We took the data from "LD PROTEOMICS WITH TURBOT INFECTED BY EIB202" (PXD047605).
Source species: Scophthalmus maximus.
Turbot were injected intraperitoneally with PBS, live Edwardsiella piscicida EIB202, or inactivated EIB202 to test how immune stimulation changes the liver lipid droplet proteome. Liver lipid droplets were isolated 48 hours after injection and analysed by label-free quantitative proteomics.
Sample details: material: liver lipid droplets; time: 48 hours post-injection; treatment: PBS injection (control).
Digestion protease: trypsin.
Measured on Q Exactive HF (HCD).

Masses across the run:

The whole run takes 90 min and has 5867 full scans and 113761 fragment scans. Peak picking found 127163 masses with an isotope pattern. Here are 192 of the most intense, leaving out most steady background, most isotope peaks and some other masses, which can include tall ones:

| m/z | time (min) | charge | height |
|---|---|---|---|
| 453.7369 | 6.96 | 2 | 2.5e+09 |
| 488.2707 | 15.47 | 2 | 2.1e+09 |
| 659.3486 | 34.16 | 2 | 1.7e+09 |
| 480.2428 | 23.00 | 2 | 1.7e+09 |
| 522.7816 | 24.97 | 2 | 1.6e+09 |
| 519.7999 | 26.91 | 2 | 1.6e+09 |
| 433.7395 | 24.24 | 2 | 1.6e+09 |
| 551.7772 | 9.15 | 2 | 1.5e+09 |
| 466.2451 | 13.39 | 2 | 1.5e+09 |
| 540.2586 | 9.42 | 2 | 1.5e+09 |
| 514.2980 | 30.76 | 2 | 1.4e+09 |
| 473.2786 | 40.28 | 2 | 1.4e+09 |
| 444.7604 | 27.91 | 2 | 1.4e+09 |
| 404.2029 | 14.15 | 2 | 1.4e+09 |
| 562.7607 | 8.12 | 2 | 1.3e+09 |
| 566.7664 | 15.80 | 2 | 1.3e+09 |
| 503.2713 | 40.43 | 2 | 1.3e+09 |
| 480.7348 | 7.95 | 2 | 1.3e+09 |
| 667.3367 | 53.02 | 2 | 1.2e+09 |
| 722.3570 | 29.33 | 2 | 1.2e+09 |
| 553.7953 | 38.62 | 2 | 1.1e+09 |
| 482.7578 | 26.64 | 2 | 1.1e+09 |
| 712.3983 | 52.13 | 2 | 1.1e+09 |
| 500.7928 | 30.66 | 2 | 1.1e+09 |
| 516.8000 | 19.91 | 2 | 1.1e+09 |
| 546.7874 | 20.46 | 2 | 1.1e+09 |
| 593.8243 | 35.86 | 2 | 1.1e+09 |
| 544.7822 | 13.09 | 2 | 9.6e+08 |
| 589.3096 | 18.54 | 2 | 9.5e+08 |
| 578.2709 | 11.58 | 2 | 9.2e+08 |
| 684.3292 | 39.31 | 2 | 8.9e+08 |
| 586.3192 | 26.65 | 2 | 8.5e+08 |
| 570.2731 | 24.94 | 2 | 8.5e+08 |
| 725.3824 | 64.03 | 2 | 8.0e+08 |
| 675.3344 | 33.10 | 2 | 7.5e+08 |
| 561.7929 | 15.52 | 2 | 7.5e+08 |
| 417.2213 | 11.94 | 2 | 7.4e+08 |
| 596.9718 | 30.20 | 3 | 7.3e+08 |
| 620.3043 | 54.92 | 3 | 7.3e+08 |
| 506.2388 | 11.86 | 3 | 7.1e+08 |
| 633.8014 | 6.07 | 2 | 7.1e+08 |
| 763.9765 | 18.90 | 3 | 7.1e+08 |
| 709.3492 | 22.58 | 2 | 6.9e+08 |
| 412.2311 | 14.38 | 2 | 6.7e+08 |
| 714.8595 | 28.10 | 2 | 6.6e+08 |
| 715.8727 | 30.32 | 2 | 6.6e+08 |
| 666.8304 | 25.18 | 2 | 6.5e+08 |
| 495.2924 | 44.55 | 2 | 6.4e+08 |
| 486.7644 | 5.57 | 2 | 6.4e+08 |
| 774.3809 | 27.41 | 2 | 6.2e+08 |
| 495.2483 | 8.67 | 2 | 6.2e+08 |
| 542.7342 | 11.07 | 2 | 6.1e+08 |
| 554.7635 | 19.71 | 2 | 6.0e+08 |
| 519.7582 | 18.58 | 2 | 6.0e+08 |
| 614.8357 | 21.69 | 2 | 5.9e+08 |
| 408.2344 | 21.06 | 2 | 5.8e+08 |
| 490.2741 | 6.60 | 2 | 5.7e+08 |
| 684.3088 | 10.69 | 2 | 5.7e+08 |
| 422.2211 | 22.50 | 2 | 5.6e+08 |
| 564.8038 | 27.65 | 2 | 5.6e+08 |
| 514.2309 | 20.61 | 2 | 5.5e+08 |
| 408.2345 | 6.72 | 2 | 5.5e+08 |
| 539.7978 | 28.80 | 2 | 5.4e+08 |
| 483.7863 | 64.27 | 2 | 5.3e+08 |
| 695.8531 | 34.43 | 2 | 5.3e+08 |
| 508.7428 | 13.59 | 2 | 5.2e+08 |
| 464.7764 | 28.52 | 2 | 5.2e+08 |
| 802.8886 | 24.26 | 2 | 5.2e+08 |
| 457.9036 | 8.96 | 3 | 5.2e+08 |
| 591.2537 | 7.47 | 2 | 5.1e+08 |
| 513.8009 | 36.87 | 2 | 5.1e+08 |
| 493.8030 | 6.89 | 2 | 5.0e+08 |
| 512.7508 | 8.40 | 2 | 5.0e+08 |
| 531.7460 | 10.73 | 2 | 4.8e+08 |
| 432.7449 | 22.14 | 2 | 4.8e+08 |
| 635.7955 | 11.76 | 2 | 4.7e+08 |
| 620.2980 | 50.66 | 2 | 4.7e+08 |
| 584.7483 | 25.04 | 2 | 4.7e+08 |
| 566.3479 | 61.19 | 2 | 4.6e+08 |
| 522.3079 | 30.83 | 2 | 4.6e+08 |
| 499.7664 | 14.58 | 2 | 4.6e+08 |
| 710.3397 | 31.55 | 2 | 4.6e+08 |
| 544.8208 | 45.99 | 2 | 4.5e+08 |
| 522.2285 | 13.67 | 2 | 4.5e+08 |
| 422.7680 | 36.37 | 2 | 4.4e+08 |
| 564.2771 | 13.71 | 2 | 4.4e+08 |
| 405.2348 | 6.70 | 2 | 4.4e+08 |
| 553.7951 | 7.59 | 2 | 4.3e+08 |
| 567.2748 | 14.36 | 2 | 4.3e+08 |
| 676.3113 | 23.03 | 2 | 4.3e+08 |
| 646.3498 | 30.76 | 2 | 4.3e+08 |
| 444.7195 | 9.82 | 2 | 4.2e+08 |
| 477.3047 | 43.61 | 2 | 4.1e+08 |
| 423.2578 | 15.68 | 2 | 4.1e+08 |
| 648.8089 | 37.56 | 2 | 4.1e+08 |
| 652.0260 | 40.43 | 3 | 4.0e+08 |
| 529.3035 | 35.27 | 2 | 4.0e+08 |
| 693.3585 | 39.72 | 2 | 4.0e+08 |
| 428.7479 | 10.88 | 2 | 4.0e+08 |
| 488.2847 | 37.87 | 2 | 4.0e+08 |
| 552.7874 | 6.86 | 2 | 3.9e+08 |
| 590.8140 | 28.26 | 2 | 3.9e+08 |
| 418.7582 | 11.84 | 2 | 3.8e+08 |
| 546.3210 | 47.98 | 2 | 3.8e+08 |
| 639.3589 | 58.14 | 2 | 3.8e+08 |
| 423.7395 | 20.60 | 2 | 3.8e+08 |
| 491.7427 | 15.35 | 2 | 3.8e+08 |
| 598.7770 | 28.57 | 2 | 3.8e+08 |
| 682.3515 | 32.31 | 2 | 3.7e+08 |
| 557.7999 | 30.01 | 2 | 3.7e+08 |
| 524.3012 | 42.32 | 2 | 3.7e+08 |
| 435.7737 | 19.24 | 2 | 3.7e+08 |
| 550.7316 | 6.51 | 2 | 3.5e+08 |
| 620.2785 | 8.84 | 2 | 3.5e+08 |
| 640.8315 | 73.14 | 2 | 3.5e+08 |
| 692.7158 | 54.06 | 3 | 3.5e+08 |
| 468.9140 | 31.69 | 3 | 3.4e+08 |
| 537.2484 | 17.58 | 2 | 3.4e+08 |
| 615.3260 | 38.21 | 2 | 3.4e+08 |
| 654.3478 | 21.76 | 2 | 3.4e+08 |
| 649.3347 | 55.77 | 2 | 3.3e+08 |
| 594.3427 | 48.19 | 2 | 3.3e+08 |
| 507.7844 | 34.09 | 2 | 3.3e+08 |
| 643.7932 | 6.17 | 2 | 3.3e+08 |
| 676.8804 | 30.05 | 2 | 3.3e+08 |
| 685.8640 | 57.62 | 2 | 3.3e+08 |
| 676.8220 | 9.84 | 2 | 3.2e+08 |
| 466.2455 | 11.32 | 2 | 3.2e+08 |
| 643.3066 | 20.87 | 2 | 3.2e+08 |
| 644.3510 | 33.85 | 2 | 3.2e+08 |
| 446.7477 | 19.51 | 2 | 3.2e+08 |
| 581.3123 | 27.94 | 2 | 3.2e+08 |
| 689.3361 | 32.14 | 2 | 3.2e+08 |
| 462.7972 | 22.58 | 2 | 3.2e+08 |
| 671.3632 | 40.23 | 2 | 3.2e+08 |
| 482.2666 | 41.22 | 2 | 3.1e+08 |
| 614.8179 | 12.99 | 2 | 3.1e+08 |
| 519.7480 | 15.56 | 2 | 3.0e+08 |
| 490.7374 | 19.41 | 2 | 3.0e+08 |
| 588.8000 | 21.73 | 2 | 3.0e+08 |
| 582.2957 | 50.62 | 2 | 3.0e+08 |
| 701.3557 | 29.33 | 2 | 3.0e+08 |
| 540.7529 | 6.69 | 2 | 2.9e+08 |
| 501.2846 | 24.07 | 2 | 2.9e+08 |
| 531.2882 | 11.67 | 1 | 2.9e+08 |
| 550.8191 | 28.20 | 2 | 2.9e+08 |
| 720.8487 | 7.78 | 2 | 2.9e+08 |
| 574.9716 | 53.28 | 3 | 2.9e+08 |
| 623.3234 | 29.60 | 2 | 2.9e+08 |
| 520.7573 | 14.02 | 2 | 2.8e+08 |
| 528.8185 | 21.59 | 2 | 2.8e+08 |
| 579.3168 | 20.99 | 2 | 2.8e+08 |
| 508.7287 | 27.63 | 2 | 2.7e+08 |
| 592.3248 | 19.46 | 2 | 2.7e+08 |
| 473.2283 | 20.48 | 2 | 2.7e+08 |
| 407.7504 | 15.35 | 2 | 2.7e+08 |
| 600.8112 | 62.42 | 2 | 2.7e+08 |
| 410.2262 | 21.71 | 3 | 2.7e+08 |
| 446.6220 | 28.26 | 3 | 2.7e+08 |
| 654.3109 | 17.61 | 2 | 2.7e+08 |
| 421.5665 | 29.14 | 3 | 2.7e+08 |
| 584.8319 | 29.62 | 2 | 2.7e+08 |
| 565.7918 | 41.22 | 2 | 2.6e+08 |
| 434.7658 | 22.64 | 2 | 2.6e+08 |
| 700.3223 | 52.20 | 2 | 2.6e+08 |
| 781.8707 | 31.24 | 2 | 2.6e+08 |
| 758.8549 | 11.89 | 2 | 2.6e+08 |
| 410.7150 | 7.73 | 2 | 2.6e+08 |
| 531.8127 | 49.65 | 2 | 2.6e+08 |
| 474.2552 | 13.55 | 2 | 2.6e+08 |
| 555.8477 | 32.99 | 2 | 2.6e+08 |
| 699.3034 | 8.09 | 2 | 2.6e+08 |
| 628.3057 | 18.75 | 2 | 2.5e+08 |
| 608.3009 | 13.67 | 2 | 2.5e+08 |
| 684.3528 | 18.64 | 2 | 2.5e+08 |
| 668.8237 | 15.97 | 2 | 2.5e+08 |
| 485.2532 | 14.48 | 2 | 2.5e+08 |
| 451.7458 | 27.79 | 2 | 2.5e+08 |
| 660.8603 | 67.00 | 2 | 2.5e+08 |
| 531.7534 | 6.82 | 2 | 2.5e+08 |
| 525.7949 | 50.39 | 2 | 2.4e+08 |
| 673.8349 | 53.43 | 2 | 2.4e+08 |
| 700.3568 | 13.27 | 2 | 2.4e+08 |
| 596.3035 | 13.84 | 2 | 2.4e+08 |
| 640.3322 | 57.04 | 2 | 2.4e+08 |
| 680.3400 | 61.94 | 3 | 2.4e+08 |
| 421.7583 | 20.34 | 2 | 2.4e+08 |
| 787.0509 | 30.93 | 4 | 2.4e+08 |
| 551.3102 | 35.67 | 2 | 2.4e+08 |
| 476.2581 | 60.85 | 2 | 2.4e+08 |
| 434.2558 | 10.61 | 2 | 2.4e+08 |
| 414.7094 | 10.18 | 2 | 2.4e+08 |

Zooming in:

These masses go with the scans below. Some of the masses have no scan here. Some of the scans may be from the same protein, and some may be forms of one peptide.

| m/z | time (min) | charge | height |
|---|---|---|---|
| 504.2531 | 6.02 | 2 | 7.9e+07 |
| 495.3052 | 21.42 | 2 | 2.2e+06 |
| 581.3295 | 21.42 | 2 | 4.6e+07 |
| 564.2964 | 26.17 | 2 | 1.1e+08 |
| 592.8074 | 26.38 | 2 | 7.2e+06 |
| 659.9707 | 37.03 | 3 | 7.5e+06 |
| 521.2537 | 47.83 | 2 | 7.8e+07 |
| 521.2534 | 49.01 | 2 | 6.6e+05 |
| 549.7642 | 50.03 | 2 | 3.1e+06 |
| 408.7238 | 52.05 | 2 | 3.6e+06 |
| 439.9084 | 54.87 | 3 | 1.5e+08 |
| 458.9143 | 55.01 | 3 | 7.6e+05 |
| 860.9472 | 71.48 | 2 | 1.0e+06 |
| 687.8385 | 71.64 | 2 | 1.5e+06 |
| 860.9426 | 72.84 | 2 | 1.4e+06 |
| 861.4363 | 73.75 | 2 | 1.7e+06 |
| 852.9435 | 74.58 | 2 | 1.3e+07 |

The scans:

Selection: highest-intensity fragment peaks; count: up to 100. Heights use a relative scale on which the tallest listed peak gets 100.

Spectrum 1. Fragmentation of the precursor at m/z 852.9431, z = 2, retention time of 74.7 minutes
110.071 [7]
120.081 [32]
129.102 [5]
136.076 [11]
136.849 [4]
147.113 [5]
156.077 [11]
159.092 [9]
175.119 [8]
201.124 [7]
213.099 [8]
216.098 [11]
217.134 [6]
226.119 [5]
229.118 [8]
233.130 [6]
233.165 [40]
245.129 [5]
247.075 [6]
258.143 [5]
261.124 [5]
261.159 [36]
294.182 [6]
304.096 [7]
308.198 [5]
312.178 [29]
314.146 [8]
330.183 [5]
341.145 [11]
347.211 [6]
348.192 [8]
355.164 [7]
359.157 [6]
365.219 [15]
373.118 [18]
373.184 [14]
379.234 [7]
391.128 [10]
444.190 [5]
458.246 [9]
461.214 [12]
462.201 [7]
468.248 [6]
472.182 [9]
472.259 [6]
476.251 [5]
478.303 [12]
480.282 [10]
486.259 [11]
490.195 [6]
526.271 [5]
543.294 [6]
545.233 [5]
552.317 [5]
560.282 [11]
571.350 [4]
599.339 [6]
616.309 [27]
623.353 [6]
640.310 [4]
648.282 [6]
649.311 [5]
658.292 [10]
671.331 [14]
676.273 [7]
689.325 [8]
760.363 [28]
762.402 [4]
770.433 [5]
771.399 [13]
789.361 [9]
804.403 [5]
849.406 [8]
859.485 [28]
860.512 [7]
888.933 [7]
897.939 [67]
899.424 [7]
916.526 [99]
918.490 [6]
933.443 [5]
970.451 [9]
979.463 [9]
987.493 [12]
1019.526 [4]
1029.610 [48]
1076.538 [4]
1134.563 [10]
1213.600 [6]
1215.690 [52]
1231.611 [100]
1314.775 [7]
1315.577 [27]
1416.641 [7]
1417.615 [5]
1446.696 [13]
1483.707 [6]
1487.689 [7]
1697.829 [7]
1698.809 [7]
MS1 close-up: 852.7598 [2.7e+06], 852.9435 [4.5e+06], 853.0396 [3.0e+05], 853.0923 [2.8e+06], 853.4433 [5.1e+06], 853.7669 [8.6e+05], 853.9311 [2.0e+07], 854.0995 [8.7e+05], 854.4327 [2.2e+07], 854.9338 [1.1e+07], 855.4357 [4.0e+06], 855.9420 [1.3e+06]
Candidate: MDGSVWLGPNAVLAFK [99%]
Annotated peaks:
- F immonium, 120.081
- y1-18, 129.102
- y1, 147.113
- W immonium, 159.092
- b2, 247.075
- y2, 294.182
- b3, 304.096
- y3-18, 347.211
- y3-17, 348.192
- DGSV internal, 359.157
- y3, 365.219
- b4-18, 373.118
- SVW internal, 373.184
- b4, 391.128
- a5, 462.201
- b5-18, 472.182
- y4, 478.303
- b5, 490.195
- a6, 648.282
- b6, 676.273
- b7, 789.361
- y9, 916.526
- y10, 1029.610
- y11, 1215.690
Probably mixed in: LDLSGIYPPIATPFTAEEDVDHR (3+, m/z 852.76): y1 175.119, b2 229.118, y2 312.178, b5 486.259, y4 526.271, b6 599.339, b7 762.402, y12 1416.641

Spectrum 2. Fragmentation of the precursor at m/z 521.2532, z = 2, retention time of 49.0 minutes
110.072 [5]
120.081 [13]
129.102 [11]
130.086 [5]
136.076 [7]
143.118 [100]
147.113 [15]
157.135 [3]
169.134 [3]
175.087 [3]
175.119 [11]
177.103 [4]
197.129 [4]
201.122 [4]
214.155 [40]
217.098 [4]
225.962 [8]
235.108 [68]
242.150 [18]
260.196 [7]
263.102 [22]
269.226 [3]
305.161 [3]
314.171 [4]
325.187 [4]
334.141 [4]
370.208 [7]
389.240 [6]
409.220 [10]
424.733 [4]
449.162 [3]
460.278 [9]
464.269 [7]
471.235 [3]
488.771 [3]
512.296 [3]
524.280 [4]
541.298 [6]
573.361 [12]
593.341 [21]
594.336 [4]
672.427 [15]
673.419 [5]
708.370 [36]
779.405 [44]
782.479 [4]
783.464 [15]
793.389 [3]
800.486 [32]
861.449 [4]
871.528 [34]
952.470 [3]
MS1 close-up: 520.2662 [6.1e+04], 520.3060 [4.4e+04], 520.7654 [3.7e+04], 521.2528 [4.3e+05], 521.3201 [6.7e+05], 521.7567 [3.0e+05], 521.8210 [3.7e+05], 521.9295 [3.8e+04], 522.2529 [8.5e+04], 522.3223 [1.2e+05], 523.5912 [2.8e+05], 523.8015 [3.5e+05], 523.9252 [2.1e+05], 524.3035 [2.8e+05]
Candidate: DFADAISFR [99%]
Annotated peaks:
- F immonium, 120.081
- y1, 175.119
- a2, 235.108
- b2, 263.102
- y2-17, 305.161
- b3, 334.141
- y3, 409.220
- b4, 449.162
- y5, 593.341
- y6, 708.370
- y7, 779.405

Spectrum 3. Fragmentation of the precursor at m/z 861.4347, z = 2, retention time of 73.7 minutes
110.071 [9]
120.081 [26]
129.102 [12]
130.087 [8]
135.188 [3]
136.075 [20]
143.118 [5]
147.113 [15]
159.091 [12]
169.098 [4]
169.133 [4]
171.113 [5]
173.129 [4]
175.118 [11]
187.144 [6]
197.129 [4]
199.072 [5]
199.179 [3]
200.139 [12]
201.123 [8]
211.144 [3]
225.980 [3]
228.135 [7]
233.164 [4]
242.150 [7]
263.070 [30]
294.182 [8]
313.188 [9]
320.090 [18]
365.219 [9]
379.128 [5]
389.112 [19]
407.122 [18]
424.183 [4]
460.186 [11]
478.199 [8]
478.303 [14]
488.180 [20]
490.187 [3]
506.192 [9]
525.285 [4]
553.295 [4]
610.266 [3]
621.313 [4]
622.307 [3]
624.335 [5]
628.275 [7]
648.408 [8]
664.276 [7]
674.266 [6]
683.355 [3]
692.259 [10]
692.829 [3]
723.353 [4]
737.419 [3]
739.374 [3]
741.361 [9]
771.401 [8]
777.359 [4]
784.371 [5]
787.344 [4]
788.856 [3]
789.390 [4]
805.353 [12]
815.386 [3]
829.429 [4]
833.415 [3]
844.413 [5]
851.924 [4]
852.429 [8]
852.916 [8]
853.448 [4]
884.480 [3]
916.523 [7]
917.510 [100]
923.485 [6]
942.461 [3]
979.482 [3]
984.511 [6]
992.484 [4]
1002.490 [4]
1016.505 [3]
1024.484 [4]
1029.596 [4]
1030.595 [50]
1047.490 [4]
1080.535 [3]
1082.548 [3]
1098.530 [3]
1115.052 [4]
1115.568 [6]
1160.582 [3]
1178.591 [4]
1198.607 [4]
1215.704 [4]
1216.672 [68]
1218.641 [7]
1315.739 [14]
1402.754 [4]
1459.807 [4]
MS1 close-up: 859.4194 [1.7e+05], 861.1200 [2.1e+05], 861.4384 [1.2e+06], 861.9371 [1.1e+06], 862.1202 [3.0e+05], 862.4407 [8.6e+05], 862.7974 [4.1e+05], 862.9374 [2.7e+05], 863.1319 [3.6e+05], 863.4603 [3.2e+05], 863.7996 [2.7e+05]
Compared with scan 1, the neutral mass is about 16.98 Da heavier. The peaks in common include scan 1's y1, y2, y3 and y4.
Candidate: M[+15.9949]DGSVWLGPN[+0.9840]AVLAFK [95%]
Annotated peaks:
- F immonium, 120.081
- y1-18, 129.102
- y1-17, 130.087
- LG-28 internal, 143.118
- y1, 147.113
- W immonium, 159.091
- LG internal, 171.113
- b2-64, 199.072
- b2, 263.070
- y2, 294.182
- b3, 320.090
- y3, 365.219
- a4, 379.128
- b4-18, 389.112
- b4, 407.122
- a5, 478.199
- y4, 478.303
- b5-18, 488.180
- b5, 506.192
- b6-64, 628.275
- y6, 648.408
- b6-18, 674.266
- b7-64, 741.361
- a7, 777.359
- b7-18, 787.344
- b7, 805.353
- parent-64^2+, 829.429
- parent-18^2+, 852.429
- parent-17^2+, 852.916
- y9, 917.510
- y10, 1030.595
- y11, 1216.672
- y12, 1315.739
- y13, 1402.754
- y14, 1459.807

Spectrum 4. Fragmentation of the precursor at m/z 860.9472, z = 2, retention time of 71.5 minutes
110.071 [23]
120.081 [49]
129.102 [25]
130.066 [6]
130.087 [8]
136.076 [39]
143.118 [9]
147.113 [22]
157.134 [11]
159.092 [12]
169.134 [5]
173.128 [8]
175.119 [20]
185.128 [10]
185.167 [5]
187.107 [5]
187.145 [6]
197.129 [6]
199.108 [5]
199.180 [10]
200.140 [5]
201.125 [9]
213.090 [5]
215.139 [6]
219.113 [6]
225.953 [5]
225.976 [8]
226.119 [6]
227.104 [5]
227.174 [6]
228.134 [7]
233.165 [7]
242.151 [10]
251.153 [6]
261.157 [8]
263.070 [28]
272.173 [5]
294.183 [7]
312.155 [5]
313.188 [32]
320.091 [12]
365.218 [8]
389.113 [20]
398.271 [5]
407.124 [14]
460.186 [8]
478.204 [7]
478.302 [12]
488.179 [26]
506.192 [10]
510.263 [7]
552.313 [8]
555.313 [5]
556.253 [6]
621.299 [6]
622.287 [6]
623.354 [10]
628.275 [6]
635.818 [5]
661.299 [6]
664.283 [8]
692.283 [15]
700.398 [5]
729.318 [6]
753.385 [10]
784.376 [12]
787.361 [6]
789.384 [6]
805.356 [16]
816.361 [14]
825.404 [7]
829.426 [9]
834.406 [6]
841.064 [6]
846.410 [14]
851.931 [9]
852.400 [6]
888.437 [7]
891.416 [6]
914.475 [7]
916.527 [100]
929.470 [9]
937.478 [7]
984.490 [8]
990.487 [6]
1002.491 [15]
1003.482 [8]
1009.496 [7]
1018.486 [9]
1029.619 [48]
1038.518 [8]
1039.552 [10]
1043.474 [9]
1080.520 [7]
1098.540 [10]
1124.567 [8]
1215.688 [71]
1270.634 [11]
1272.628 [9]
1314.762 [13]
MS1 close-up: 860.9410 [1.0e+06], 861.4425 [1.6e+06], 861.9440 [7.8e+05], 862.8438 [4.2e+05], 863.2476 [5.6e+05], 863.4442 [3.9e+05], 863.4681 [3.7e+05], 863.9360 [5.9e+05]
Relative to scan 3, this peptide measures about 0.98 Da lighter. The peaks in common include that scan's b3, b4, b5, b7, y1, y2, y3 and y4. Shifted by that mass: scan 3's y9 to 916.527, y10 to 1029.619, y11 to 1215.688, y12 to 1314.762.
Candidate: M[+15.9949]DGSVWLGPNAVLAFK [90%]
Annotated peaks:
- F immonium, 120.081
- y1-18, 129.102
- y1-17, 130.087
- y1, 147.113
- LA-28 internal, 157.134
- W immonium, 159.092
- LA internal, 185.128
- SV internal, 187.107
- AF internal, 219.113
- b2, 263.070
- y2, 294.183
- b3, 320.091
- y3, 365.218
- b4-18, 389.113
- b4, 407.124
- y4, 478.302
- b5-18, 488.179
- b5, 506.192
- b6-64, 628.275
- b7, 805.356
- parent-18^2+, 851.931
- y9, 916.527
- y10, 1029.619
- y11, 1215.688
- y12, 1314.762

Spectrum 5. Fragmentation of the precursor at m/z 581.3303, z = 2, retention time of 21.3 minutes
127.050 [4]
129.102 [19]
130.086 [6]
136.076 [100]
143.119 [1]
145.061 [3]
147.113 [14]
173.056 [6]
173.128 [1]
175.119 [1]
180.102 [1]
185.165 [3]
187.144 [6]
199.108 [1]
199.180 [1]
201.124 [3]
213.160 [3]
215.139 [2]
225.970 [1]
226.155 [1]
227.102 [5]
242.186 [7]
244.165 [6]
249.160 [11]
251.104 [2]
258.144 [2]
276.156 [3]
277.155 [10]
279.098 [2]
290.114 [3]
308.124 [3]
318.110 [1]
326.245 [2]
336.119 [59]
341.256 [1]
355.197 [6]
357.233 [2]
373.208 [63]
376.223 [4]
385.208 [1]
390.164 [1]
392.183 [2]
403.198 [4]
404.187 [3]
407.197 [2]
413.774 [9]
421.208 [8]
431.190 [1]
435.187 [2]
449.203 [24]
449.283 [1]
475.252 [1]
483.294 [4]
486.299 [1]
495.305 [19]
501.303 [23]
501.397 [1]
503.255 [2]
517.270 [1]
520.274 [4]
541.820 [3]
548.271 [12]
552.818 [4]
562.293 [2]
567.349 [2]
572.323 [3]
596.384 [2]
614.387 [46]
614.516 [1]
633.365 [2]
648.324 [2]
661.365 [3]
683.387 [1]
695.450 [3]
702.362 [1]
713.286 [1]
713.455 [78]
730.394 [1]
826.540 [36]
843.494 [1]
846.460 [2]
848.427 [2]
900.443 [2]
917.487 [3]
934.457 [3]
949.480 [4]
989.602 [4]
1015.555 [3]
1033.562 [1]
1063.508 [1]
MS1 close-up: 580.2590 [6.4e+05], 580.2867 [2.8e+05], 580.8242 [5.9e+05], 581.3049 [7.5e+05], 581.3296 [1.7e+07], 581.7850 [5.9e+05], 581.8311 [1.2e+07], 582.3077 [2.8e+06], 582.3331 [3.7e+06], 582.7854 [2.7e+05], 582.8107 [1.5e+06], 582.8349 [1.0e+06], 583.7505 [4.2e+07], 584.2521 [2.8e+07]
Candidate: GDYLVLKPEK [99%]
Annotated peaks:
- y1-18, 129.102
- y1-17, 130.086
- Y immonium, 136.076
- a2, 145.061
- y1, 147.113
- b2, 173.056
- LV-28 internal, 185.165
- PE-28 internal, 199.108
- LV internal, 213.160
- KP internal, 226.155
- PE internal, 227.102
- LK internal, 242.186
- YL-28 internal, 249.160
- DY-28 internal, 251.104
- y2-18, 258.144
- y2, 276.156
- YL internal, 277.155
- DY internal, 279.098
- a3, 308.124
- b3-18, 318.110
- LVL internal, 326.245
- b3, 336.119
- VLK internal, 341.256
- y3-18, 355.197
- y6^2+, 357.233
- y3, 373.208
- YLV internal, 376.223
- DYL internal, 392.183
- y7^2+, 413.774
- a4, 421.208
- b4-18, 431.190
- b4, 449.203
- y4-18, 483.294
- y8-18^2+, 486.299
- y8^2+, 495.305
- y4, 501.303
- a5, 520.274
- b5, 548.271
- y9^2+, 552.818
- parent-18^2+, 572.323
- y5, 614.387
- y6-18, 695.450
- y6, 713.455
- y7, 826.540
- y8, 989.602
- b9, 1015.555

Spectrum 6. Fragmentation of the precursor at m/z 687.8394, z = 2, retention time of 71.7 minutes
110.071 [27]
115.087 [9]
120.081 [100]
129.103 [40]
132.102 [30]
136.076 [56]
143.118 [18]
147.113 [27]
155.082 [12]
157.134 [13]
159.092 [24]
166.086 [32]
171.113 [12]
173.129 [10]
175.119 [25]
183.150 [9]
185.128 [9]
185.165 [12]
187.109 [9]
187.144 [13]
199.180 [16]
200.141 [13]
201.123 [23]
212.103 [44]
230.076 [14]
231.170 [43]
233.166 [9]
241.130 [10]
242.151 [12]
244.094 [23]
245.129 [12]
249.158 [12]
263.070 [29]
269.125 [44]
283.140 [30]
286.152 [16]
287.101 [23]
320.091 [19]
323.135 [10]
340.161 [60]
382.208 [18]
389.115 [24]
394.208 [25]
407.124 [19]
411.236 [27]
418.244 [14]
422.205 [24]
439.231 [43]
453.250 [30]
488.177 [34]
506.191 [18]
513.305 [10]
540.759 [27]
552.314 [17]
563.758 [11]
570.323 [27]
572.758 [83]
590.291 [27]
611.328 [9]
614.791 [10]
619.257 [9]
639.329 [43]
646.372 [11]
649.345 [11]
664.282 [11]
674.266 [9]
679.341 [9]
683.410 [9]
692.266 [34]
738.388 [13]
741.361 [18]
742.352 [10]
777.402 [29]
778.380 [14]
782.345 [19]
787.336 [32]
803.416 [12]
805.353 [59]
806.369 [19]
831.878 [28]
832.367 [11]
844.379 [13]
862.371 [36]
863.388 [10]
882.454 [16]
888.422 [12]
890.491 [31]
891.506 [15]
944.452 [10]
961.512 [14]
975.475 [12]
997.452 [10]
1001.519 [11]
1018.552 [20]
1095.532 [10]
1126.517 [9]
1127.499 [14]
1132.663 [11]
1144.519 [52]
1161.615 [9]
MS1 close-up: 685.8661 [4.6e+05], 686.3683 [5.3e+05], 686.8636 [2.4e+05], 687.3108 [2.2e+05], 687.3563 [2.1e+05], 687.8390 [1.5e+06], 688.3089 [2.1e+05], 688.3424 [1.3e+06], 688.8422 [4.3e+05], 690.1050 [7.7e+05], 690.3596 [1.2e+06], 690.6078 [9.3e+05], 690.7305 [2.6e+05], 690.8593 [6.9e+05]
Against scan 4, the neutral mass is about 346.22 Da lighter. Shared peaks include scan 4's b2, b3, b4, b5 and b7. Moved by the same mass: scan 4's y9 to 570.323 (y6 here), y10 to 683.410 (y7 here).
Candidate: M[+15.9949]DGSVWLGPNAVL [99%]
Annotated peaks:
- y1, 132.102
- W immonium, 159.092
- y2, 231.170
- b2, 263.070
- GPN internal, 269.125
- PNA internal, 283.140
- b3, 320.091
- GPNA internal, 340.161
- LGPN internal, 382.208
- b4-18, 389.115
- b4, 407.124
- b5-18, 488.177
- b5, 506.191
- y5, 513.305
- y6, 570.323
- b6-18, 674.266
- y7, 683.410
- b6, 692.266
- b7-64, 741.361
- b7-18, 787.336
- b7, 805.353
- b8, 862.371
- b11, 1144.519

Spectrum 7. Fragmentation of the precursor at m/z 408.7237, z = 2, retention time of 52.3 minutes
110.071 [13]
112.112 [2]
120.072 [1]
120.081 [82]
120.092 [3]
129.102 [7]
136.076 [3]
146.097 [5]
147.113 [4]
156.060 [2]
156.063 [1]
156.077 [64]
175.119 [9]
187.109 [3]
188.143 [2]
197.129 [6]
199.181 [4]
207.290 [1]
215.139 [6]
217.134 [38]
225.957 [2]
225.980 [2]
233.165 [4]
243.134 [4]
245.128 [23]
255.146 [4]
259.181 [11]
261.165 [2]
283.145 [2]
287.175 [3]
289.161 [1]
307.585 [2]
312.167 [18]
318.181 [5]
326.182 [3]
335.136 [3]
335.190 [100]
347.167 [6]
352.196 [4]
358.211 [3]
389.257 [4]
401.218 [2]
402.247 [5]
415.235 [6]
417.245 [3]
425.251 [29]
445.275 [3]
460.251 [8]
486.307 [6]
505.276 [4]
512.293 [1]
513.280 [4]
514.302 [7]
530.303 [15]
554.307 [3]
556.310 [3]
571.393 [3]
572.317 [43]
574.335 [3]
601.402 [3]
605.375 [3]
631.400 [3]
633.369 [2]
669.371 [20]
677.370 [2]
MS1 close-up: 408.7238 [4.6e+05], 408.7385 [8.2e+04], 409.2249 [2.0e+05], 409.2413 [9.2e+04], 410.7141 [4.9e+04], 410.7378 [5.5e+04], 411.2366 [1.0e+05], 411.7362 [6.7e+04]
Candidate: FPFLGVH [99%]
Annotated peaks:
- H immonium, 110.071
- F immonium, 120.081
- y1, 156.077
- a2, 217.134
- b2, 245.128
- y2, 255.146
- y3, 312.167
- FLG internal, 318.181
- y6^2+, 335.190
- PFL internal, 358.211
- PFLG internal, 415.235
- y4, 425.251
- b4, 505.276
- PFLGV internal, 514.302
- y5, 572.317
- y6, 669.371

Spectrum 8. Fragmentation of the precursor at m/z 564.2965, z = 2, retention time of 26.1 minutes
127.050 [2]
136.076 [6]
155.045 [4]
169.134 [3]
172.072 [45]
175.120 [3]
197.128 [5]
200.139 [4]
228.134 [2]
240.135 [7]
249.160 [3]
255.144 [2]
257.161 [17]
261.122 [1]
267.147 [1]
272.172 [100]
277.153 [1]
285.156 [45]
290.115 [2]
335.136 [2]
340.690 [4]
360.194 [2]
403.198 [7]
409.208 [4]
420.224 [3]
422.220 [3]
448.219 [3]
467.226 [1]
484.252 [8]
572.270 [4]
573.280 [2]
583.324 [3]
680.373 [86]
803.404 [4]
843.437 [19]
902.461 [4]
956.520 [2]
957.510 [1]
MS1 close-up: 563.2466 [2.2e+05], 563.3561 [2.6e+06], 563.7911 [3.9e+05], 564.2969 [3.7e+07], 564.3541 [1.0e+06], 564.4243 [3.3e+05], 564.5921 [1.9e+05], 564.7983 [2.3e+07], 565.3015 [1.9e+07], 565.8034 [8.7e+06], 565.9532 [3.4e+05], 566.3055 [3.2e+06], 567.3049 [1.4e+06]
Candidate: GNIYPVPDPR [99%]
Annotated peaks:
- Y immonium, 136.076
- b2-17, 155.045
- PV-28 internal, 169.134
- b2, 172.072
- y1, 175.120
- PV internal, 197.128
- NI-28 internal, 200.139
- NI internal, 228.134
- IY-28 internal, 249.160
- y2-17, 255.144
- a3, 257.161
- YP internal, 261.122
- b3-18, 267.147
- y2, 272.172
- IY internal, 277.153
- b3, 285.156
- y6^2+, 340.690
- YPV internal, 360.194
- PVPD internal, 409.208
- a4, 420.224
- y7^2+, 422.220
- b4, 448.219
- y4-17, 467.226
- y4, 484.252
- y5, 583.324
- y6, 680.373
- y7, 843.437
- y8, 956.520

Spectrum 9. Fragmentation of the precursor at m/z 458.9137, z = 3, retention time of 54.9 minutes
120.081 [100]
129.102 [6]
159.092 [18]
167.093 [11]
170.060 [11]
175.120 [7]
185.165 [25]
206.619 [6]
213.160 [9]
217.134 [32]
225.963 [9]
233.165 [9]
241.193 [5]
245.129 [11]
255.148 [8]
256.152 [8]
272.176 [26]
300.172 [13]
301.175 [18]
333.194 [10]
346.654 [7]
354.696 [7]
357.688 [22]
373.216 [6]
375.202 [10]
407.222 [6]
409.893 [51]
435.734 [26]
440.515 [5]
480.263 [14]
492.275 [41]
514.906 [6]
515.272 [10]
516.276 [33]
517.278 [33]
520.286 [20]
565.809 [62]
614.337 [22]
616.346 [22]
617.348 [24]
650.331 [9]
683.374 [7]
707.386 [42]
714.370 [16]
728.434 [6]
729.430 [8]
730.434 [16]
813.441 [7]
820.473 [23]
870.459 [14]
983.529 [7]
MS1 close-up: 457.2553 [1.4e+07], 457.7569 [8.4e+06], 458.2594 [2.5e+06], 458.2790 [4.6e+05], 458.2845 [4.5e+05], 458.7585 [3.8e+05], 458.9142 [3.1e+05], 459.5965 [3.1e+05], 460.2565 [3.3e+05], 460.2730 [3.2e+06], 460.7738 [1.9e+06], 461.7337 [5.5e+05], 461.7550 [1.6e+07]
Relative to scan 7, the neutral mass is about 558.29 Da heavier. Shared peaks include that scan's b2. Moved by the same mass, divided by the ion's charge: that scan's y1 to 714.370 (y5 here), y2 to 813.441 (y6 here), y3 to 870.459 (y7 here), y4 to 983.529 (y8 here), y6^2+ to 614.337 (y10^2+ here).
Candidate: FPFLGVH[+57.0215]FTPR [90%]
Annotated peaks:
- F immonium, 120.081
- y1, 175.120
- a2, 217.134
- b2, 245.129
- y2-17, 255.148
- y2, 272.176
- y5^2+, 357.688
- y3, 373.216
- y6^2+, 407.222
- y10^3+, 409.893
- y7^2+, 435.734
- y8^2+, 492.275
- y4, 520.286
- y9^2+, 565.809
- y10^2+, 614.337
- y5, 714.370
- y6, 813.441
- y7, 870.459
- y8, 983.529

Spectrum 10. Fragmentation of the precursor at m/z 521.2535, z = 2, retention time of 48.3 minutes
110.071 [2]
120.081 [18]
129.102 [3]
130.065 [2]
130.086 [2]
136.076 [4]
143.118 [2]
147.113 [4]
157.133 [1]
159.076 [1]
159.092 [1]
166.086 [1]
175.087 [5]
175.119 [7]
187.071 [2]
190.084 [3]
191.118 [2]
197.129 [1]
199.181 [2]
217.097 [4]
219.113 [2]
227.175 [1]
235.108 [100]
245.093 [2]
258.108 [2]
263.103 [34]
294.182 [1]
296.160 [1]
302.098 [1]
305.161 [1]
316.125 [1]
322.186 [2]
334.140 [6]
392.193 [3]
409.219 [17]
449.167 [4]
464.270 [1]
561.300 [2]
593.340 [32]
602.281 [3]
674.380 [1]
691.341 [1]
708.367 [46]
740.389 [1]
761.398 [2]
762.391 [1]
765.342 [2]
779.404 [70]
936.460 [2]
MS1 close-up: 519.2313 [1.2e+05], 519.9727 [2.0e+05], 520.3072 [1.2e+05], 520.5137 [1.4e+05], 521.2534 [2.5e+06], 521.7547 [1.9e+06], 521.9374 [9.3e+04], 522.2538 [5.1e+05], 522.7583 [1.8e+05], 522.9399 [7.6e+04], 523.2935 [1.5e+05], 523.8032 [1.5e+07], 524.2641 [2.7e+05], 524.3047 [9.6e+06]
The same precursor as scan 2. Recurring here: scan 2's b2, b3, b4, y1, y3, y5, y6 and y7.
Candidate: DFADAISFR [99%]
Annotated peaks:
- F immonium, 120.081
- AD-28 internal, 159.076
- y1, 175.119
- AD internal, 187.071
- FA-28 internal, 191.118
- FA internal, 219.113
- a2, 235.108
- b2-18, 245.093
- ADA internal, 258.108
- b2, 263.103
- y2-17, 305.161
- b3-18, 316.125
- y2, 322.186
- b3, 334.140
- y3-17, 392.193
- y3, 409.219
- b4, 449.167
- y5, 593.340
- y6-17, 691.341
- y6, 708.367
- y7-18, 761.398
- y7, 779.404

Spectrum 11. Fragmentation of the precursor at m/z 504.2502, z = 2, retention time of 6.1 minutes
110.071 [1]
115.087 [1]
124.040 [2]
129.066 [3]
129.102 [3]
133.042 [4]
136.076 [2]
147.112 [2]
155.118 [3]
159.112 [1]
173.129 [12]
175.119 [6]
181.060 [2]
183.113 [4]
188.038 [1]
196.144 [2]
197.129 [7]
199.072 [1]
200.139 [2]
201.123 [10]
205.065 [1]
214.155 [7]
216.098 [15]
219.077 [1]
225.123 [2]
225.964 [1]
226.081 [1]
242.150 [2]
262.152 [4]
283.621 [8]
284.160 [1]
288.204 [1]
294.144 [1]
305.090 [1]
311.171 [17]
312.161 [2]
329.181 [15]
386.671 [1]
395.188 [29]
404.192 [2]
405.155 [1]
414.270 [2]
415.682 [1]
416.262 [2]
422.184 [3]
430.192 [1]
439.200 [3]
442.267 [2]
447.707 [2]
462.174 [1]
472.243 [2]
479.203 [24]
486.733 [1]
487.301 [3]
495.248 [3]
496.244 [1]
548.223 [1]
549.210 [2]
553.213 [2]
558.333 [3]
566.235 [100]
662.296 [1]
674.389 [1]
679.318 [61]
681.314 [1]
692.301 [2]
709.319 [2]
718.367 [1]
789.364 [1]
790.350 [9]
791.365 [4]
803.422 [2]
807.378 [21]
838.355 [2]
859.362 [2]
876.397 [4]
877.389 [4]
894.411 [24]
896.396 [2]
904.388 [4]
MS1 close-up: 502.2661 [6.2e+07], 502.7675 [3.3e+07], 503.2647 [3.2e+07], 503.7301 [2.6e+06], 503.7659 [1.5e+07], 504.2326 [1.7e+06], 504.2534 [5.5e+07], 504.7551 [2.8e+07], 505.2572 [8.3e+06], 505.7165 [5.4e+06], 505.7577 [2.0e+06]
Candidate: LSQISGC[+57.0215]SR [99%]
Annotated peaks:
- C(cam) immonium, 133.042
- a2, 173.129
- y1, 175.119
- b2-18, 183.113
- b2, 201.123
- QI-28 internal, 214.155
- SQ internal, 216.098
- QI internal, 242.150
- y2, 262.152
- y5^2+, 283.621
- SGC[+57.0215] internal, 305.090
- b3-18, 311.171
- b3, 329.181
- y7-18^2+, 395.188
- y7^2+, 404.192
- y3-17, 405.155
- a4, 414.270
- y3, 422.184
- y8-17^2+, 439.200
- b4, 442.267
- y8^2+, 447.707
- y4-17, 462.174
- y4, 479.203
- parent-18^2+, 495.248
- y5-18, 548.223
- y5-17, 549.210
- y5, 566.235
- y6-17, 662.296
- y6, 679.318
- y7-18, 789.364
- y7-17, 790.350
- y7, 807.378
- y8-18, 876.397
- y8-17, 877.389
- y8, 894.411
Probably mixed in: AATC[+57.0215]GHDHDASATC[+57.0215]AAQLR (4+, m/z 503.97): y2 288.204, y3 416.262, y4 487.301, y5 558.333, y6 718.367

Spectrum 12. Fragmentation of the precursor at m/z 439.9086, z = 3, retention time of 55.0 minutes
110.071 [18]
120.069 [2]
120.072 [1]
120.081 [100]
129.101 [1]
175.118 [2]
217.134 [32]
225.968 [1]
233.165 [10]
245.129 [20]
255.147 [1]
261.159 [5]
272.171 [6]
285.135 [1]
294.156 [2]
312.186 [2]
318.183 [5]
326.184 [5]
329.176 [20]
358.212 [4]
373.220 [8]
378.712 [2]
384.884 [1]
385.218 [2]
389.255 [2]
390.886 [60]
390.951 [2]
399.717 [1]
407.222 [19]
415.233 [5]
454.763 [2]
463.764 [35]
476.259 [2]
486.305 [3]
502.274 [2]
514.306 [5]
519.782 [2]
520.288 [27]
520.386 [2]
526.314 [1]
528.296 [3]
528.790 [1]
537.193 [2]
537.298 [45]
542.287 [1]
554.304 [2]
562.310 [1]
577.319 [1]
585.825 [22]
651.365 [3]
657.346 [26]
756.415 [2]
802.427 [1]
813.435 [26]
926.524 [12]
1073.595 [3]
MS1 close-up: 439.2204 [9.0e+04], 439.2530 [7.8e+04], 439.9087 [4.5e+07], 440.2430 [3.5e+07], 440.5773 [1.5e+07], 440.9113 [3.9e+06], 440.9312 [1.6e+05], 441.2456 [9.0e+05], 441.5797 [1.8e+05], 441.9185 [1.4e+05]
Against scan 9, this peptide measures about 57.02 Da lighter. The peaks in common include that scan's b2, y1, y2, y3 and y4. Moved by the same mass, divided by the ion's charge: scan 9's y5 to 657.346, y5^2+ to 329.176, y6 to 756.415, y6^2+ to 378.712, y7 to 813.435.
Candidate: FPFLGVHFTPR [99%]
Annotated peaks:
- H immonium, 110.071
- F immonium, 120.081
- y1, 175.118
- a2, 217.134
- FL-28 internal, 233.165
- b2, 245.129
- y2-17, 255.147
- FL internal, 261.159
- y2, 272.171
- HF internal, 285.135
- GVH internal, 294.156
- FLG internal, 318.183
- y5^2+, 329.176
- PFL internal, 358.212
- y3, 373.220
- y6^2+, 378.712
- y10^3+, 390.886
- b7^2+, 399.717
- y7^2+, 407.222
- PFLG internal, 415.233
- y8-18^2+, 454.763
- y8^2+, 463.764
- y4-18, 502.274
- PFLGV internal, 514.306
- y4, 520.288
- y9-18^2+, 528.296
- y9-17^2+, 528.790
- y9^2+, 537.298
- y10^2+, 585.825
- PFLGVH internal, 651.365
- y5, 657.346
- y6, 756.415
- y7, 813.435
- y8, 926.524
- y9, 1073.595

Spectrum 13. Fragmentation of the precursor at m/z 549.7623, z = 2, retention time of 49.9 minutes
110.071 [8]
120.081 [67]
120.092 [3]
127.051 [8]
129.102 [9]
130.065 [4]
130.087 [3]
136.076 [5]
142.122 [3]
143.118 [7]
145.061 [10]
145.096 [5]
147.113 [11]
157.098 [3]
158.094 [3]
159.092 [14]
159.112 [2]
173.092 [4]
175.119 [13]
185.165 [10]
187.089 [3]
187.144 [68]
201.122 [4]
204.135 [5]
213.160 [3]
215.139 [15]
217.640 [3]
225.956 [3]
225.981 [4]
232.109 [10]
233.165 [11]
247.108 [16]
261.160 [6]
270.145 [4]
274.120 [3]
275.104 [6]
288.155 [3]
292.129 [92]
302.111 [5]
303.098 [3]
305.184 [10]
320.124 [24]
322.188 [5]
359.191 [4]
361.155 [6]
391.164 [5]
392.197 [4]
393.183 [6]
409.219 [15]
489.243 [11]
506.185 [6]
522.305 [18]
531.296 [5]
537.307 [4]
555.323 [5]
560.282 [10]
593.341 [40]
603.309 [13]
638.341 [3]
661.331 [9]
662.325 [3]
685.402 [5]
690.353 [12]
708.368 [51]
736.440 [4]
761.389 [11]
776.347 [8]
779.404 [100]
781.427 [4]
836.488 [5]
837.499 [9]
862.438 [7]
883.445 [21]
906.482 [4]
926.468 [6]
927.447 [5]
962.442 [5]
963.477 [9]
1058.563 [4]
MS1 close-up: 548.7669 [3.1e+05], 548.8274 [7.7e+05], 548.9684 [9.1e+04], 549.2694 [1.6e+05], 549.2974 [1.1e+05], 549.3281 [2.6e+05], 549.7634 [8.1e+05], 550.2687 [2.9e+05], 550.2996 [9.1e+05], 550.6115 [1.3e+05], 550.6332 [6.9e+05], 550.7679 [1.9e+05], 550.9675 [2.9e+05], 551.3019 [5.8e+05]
Against scan 10, this peptide measures about 57.02 Da heavier. The peaks in common include scan 10's y1, y2, y3, y5, y6 and y7. Moved by the same mass: that scan's b2 to 320.124, b3 to 391.164, b4 to 506.185.
Candidate: [+57.0215]-DFADAISFR [70%]; or D[+57.0215]FADAISFR [20%]
Annotated peaks (first sequence):
- F immonium, 120.081
- a1, 145.061
- y1-17, 158.094
- y1, 175.119
- IS internal, 201.122
- a2, 292.129
- b2-18, 302.111
- b2, 320.124
- y2, 322.188
- b3, 391.164
- y3-17, 392.197
- y3, 409.219
- b4, 506.185
- y4, 522.305
- y5, 593.341
- y6-18, 690.353
- y6, 708.368
- y7-18, 761.389
- y7, 779.404
- y8, 926.468

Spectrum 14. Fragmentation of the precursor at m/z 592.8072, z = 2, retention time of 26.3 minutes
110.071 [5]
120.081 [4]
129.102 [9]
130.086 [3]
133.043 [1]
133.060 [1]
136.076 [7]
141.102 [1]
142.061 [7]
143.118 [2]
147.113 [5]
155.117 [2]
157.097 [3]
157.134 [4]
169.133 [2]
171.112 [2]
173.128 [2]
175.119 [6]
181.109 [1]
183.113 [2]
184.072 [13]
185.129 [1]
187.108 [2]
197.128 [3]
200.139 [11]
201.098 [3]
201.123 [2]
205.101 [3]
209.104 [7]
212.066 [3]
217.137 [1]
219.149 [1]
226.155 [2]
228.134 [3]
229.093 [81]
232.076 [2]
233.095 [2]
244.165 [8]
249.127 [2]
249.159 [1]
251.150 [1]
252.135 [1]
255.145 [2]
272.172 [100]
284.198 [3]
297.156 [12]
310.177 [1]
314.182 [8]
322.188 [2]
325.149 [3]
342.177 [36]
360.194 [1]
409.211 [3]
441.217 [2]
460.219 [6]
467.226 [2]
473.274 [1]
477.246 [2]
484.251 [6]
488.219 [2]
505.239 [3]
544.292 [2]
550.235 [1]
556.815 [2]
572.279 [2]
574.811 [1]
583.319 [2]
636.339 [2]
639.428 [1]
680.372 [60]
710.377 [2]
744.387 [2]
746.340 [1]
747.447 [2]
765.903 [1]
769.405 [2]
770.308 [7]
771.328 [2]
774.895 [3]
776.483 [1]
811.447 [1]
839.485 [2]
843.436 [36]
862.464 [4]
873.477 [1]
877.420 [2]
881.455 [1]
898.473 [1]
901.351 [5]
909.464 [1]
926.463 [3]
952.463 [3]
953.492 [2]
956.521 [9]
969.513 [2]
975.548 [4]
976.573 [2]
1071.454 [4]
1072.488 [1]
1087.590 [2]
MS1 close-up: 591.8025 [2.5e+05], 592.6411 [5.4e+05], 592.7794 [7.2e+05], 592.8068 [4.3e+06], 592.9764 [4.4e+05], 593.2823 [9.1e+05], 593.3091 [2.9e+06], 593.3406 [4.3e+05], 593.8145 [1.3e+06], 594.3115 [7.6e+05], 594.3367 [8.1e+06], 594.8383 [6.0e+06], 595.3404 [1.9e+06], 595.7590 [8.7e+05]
Relative to scan 8, this peptide measures about 57.02 Da heavier. Shared peaks include that scan's y1, y2, y4, y5, y6, y7 and y8. Shifted by that mass: scan 8's b2 to 229.093, b3 to 342.177, b4 to 505.239.
Candidate: [+57.0215]-GNIYPVPDPR [65%]; or something unlisted [35%]
Annotated peaks:
- Y immonium, 136.076
- PV-28 internal, 169.133
- y1, 175.119
- PV internal, 197.128
- NI-28 internal, 200.139
- a2, 201.098
- b2-17, 212.066
- NI internal, 228.134
- b2, 229.093
- y2-17, 255.145
- y2, 272.172
- a3, 314.182
- b3-17, 325.149
- b3, 342.177
- YPV internal, 360.194
- PVPD internal, 409.211
- y4-17, 467.226
- IYPV internal, 473.274
- a4, 477.246
- y4, 484.251
- b4-17, 488.219
- b4, 505.239
- y5, 583.319
- y6, 680.372
- y7, 843.436
- y8, 956.521

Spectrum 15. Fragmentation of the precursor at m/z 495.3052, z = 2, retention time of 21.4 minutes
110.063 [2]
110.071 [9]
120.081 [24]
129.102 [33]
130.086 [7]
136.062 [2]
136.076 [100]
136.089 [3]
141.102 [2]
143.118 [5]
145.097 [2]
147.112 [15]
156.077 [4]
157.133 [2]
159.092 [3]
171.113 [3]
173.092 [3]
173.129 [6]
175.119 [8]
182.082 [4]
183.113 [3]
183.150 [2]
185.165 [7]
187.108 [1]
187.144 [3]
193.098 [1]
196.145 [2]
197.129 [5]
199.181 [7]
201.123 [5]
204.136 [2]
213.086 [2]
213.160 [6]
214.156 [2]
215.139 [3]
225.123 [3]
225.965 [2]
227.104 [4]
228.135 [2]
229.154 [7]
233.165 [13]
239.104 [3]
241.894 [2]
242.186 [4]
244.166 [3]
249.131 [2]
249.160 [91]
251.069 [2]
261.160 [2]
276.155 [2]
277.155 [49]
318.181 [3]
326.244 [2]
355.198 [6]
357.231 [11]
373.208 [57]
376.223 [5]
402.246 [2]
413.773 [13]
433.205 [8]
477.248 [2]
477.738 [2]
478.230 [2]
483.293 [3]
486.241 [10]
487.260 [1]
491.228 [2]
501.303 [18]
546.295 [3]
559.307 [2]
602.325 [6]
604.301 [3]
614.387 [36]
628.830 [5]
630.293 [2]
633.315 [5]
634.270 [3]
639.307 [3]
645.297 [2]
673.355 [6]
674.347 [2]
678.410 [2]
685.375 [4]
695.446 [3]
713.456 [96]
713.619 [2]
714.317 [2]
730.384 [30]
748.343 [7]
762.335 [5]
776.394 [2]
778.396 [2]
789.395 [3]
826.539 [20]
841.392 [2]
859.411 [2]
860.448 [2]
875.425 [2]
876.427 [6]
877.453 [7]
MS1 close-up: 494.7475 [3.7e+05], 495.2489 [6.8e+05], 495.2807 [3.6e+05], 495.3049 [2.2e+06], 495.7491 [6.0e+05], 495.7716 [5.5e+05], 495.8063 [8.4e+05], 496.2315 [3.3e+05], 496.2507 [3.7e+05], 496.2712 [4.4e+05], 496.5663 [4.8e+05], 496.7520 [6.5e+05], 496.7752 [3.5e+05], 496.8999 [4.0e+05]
Relative to scan 5, the neutral mass is about 172.05 Da lighter. The two peak together, so the shorter may have broken off the longer in the ion source. Recurring here: that scan's y2, y3, y4, y5, y6, y6^2+, y7 and y7^2+. Moved by the same mass: that scan's b4 to 277.155 (b2 here), b5 to 376.223 (b3 here).
Candidate: YLVLKPEK [99%]
Annotated peaks:
- y1-18, 129.102
- y1-17, 130.086
- Y immonium, 136.076
- y1, 147.112
- LV-28 internal, 185.165
- LV internal, 213.160
- PE internal, 227.104
- LK internal, 242.186
- a2, 249.160
- y2, 276.155
- b2, 277.155
- LVL internal, 326.244
- y3-18, 355.198
- y6^2+, 357.231
- y3, 373.208
- b3, 376.223
- y7^2+, 413.773
- y4-18, 483.293
- y4, 501.303
- y5, 614.387
- y6-18, 695.446
- y6, 713.456
- y7, 826.539

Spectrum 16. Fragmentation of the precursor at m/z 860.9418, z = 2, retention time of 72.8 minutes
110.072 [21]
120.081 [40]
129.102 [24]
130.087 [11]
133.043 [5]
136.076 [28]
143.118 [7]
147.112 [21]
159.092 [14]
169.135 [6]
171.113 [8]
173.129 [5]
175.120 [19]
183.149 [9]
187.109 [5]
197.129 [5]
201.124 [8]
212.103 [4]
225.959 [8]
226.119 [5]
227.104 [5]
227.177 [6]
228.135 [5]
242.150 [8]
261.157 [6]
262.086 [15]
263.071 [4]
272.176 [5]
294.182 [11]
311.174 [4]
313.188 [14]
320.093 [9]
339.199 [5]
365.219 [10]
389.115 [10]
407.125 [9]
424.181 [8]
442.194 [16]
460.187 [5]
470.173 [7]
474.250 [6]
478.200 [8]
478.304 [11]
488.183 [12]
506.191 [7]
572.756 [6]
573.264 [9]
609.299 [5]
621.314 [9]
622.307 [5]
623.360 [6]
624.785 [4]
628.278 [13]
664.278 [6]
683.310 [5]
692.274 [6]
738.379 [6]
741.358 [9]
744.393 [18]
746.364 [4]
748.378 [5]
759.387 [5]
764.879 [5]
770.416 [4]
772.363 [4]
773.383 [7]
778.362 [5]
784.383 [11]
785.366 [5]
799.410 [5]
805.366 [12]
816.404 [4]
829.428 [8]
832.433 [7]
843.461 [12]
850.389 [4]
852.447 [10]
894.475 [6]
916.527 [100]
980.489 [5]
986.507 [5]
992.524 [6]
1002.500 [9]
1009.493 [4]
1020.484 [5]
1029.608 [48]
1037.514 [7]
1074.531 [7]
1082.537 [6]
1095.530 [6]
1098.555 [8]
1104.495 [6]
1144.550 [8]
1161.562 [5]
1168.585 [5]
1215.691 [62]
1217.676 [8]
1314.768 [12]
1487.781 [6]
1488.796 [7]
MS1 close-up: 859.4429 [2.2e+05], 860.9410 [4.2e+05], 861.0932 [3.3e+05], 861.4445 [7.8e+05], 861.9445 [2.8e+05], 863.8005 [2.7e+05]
The same precursor as scan 4. Recurring here: scan 4's y1, y2, y3, y4, y9, y10, y11 and y12.
Candidate: M[+15.9949]DGSVWLGPNAVLAFK [99%]
Annotated peaks:
- F immonium, 120.081
- y1-18, 129.102
- y1-17, 130.087
- y1, 147.112
- W immonium, 159.092
- b2, 263.071
- y2, 294.182
- b3, 320.093
- y3, 365.219
- b4-18, 389.115
- b4, 407.125
- b5-64, 442.194
- a5, 478.200
- y4, 478.304
- b5-18, 488.183
- b5, 506.191
- b6-64, 628.278
- a6, 664.278
- b6, 692.274
- b7-64, 741.358
- b7, 805.366
- y9, 916.527
- y10, 1029.608
- y11, 1215.691
- y12, 1314.768

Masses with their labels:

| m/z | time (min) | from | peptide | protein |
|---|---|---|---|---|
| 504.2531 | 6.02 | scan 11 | LSQISGC[+57.0215]SR | L-2-hydroxyglutarate dehydrogenase, mitochondrial (A0A2U9CIR9) |
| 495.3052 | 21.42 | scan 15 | YLVLKPEK | L-2-hydroxyglutarate dehydrogenase, mitochondrial (A0A2U9CIR9) |
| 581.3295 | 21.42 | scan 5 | GDYLVLKPEK | L-2-hydroxyglutarate dehydrogenase, mitochondrial (A0A2U9CIR9) |
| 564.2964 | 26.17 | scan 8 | GNIYPVPDPR | L-2-hydroxyglutarate dehydrogenase, mitochondrial (A0A2U9CIR9) |
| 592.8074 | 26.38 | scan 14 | [+57.0215]-GNIYPVPDPR (uncertain) | L-2-hydroxyglutarate dehydrogenase, mitochondrial (A0A2U9CIR9), if the peptide is right |
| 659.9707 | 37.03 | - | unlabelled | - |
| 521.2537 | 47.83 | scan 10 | DFADAISFR | L-2-hydroxyglutarate dehydrogenase, mitochondrial (A0A2U9CIR9) |
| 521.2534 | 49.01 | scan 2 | DFADAISFR | L-2-hydroxyglutarate dehydrogenase, mitochondrial (A0A2U9CIR9) |
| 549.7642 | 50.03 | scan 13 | [+57.0215]-DFADAISFR (site uncertain) | L-2-hydroxyglutarate dehydrogenase, mitochondrial (A0A2U9CIR9) |
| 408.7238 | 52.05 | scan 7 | FPFLGVH | L-2-hydroxyglutarate dehydrogenase, mitochondrial (A0A2U9CIR9) |
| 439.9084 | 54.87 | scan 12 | FPFLGVHFTPR | L-2-hydroxyglutarate dehydrogenase, mitochondrial (A0A2U9CIR9) |
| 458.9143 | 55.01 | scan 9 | FPFLGVH[+57.0215]FTPR | L-2-hydroxyglutarate dehydrogenase, mitochondrial (A0A2U9CIR9) |
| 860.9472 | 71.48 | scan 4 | M[+15.9949]DGSVWLGPNAVLAFK | L-2-hydroxyglutarate dehydrogenase, mitochondrial (A0A2U9CIR9) |
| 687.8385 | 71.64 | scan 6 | M[+15.9949]DGSVWLGPNAVL | L-2-hydroxyglutarate dehydrogenase, mitochondrial (A0A2U9CIR9) |
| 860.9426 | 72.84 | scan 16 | M[+15.9949]DGSVWLGPNAVLAFK | L-2-hydroxyglutarate dehydrogenase, mitochondrial (A0A2U9CIR9) |
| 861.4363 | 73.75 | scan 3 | M[+15.9949]DGSVWLGPN[+0.9840]AVLAFK | L-2-hydroxyglutarate dehydrogenase, mitochondrial (A0A2U9CIR9) |
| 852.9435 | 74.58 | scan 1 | MDGSVWLGPNAVLAFK | L-2-hydroxyglutarate dehydrogenase, mitochondrial (A0A2U9CIR9) |

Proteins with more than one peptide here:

- Scans 1, 2, 3, 4, 5, 6, 7, 8, 9, 10, 11, 12, 13, 15 and 16: 9 peptides of L-2-hydroxyglutarate dehydrogenase, mitochondrial (SMAX5B_008959, A0A2U9CIR9). These scans cover residues 354-362, 371-380, 386-422 and 435-443 of its 551 residues. Scan 14 may belong here too.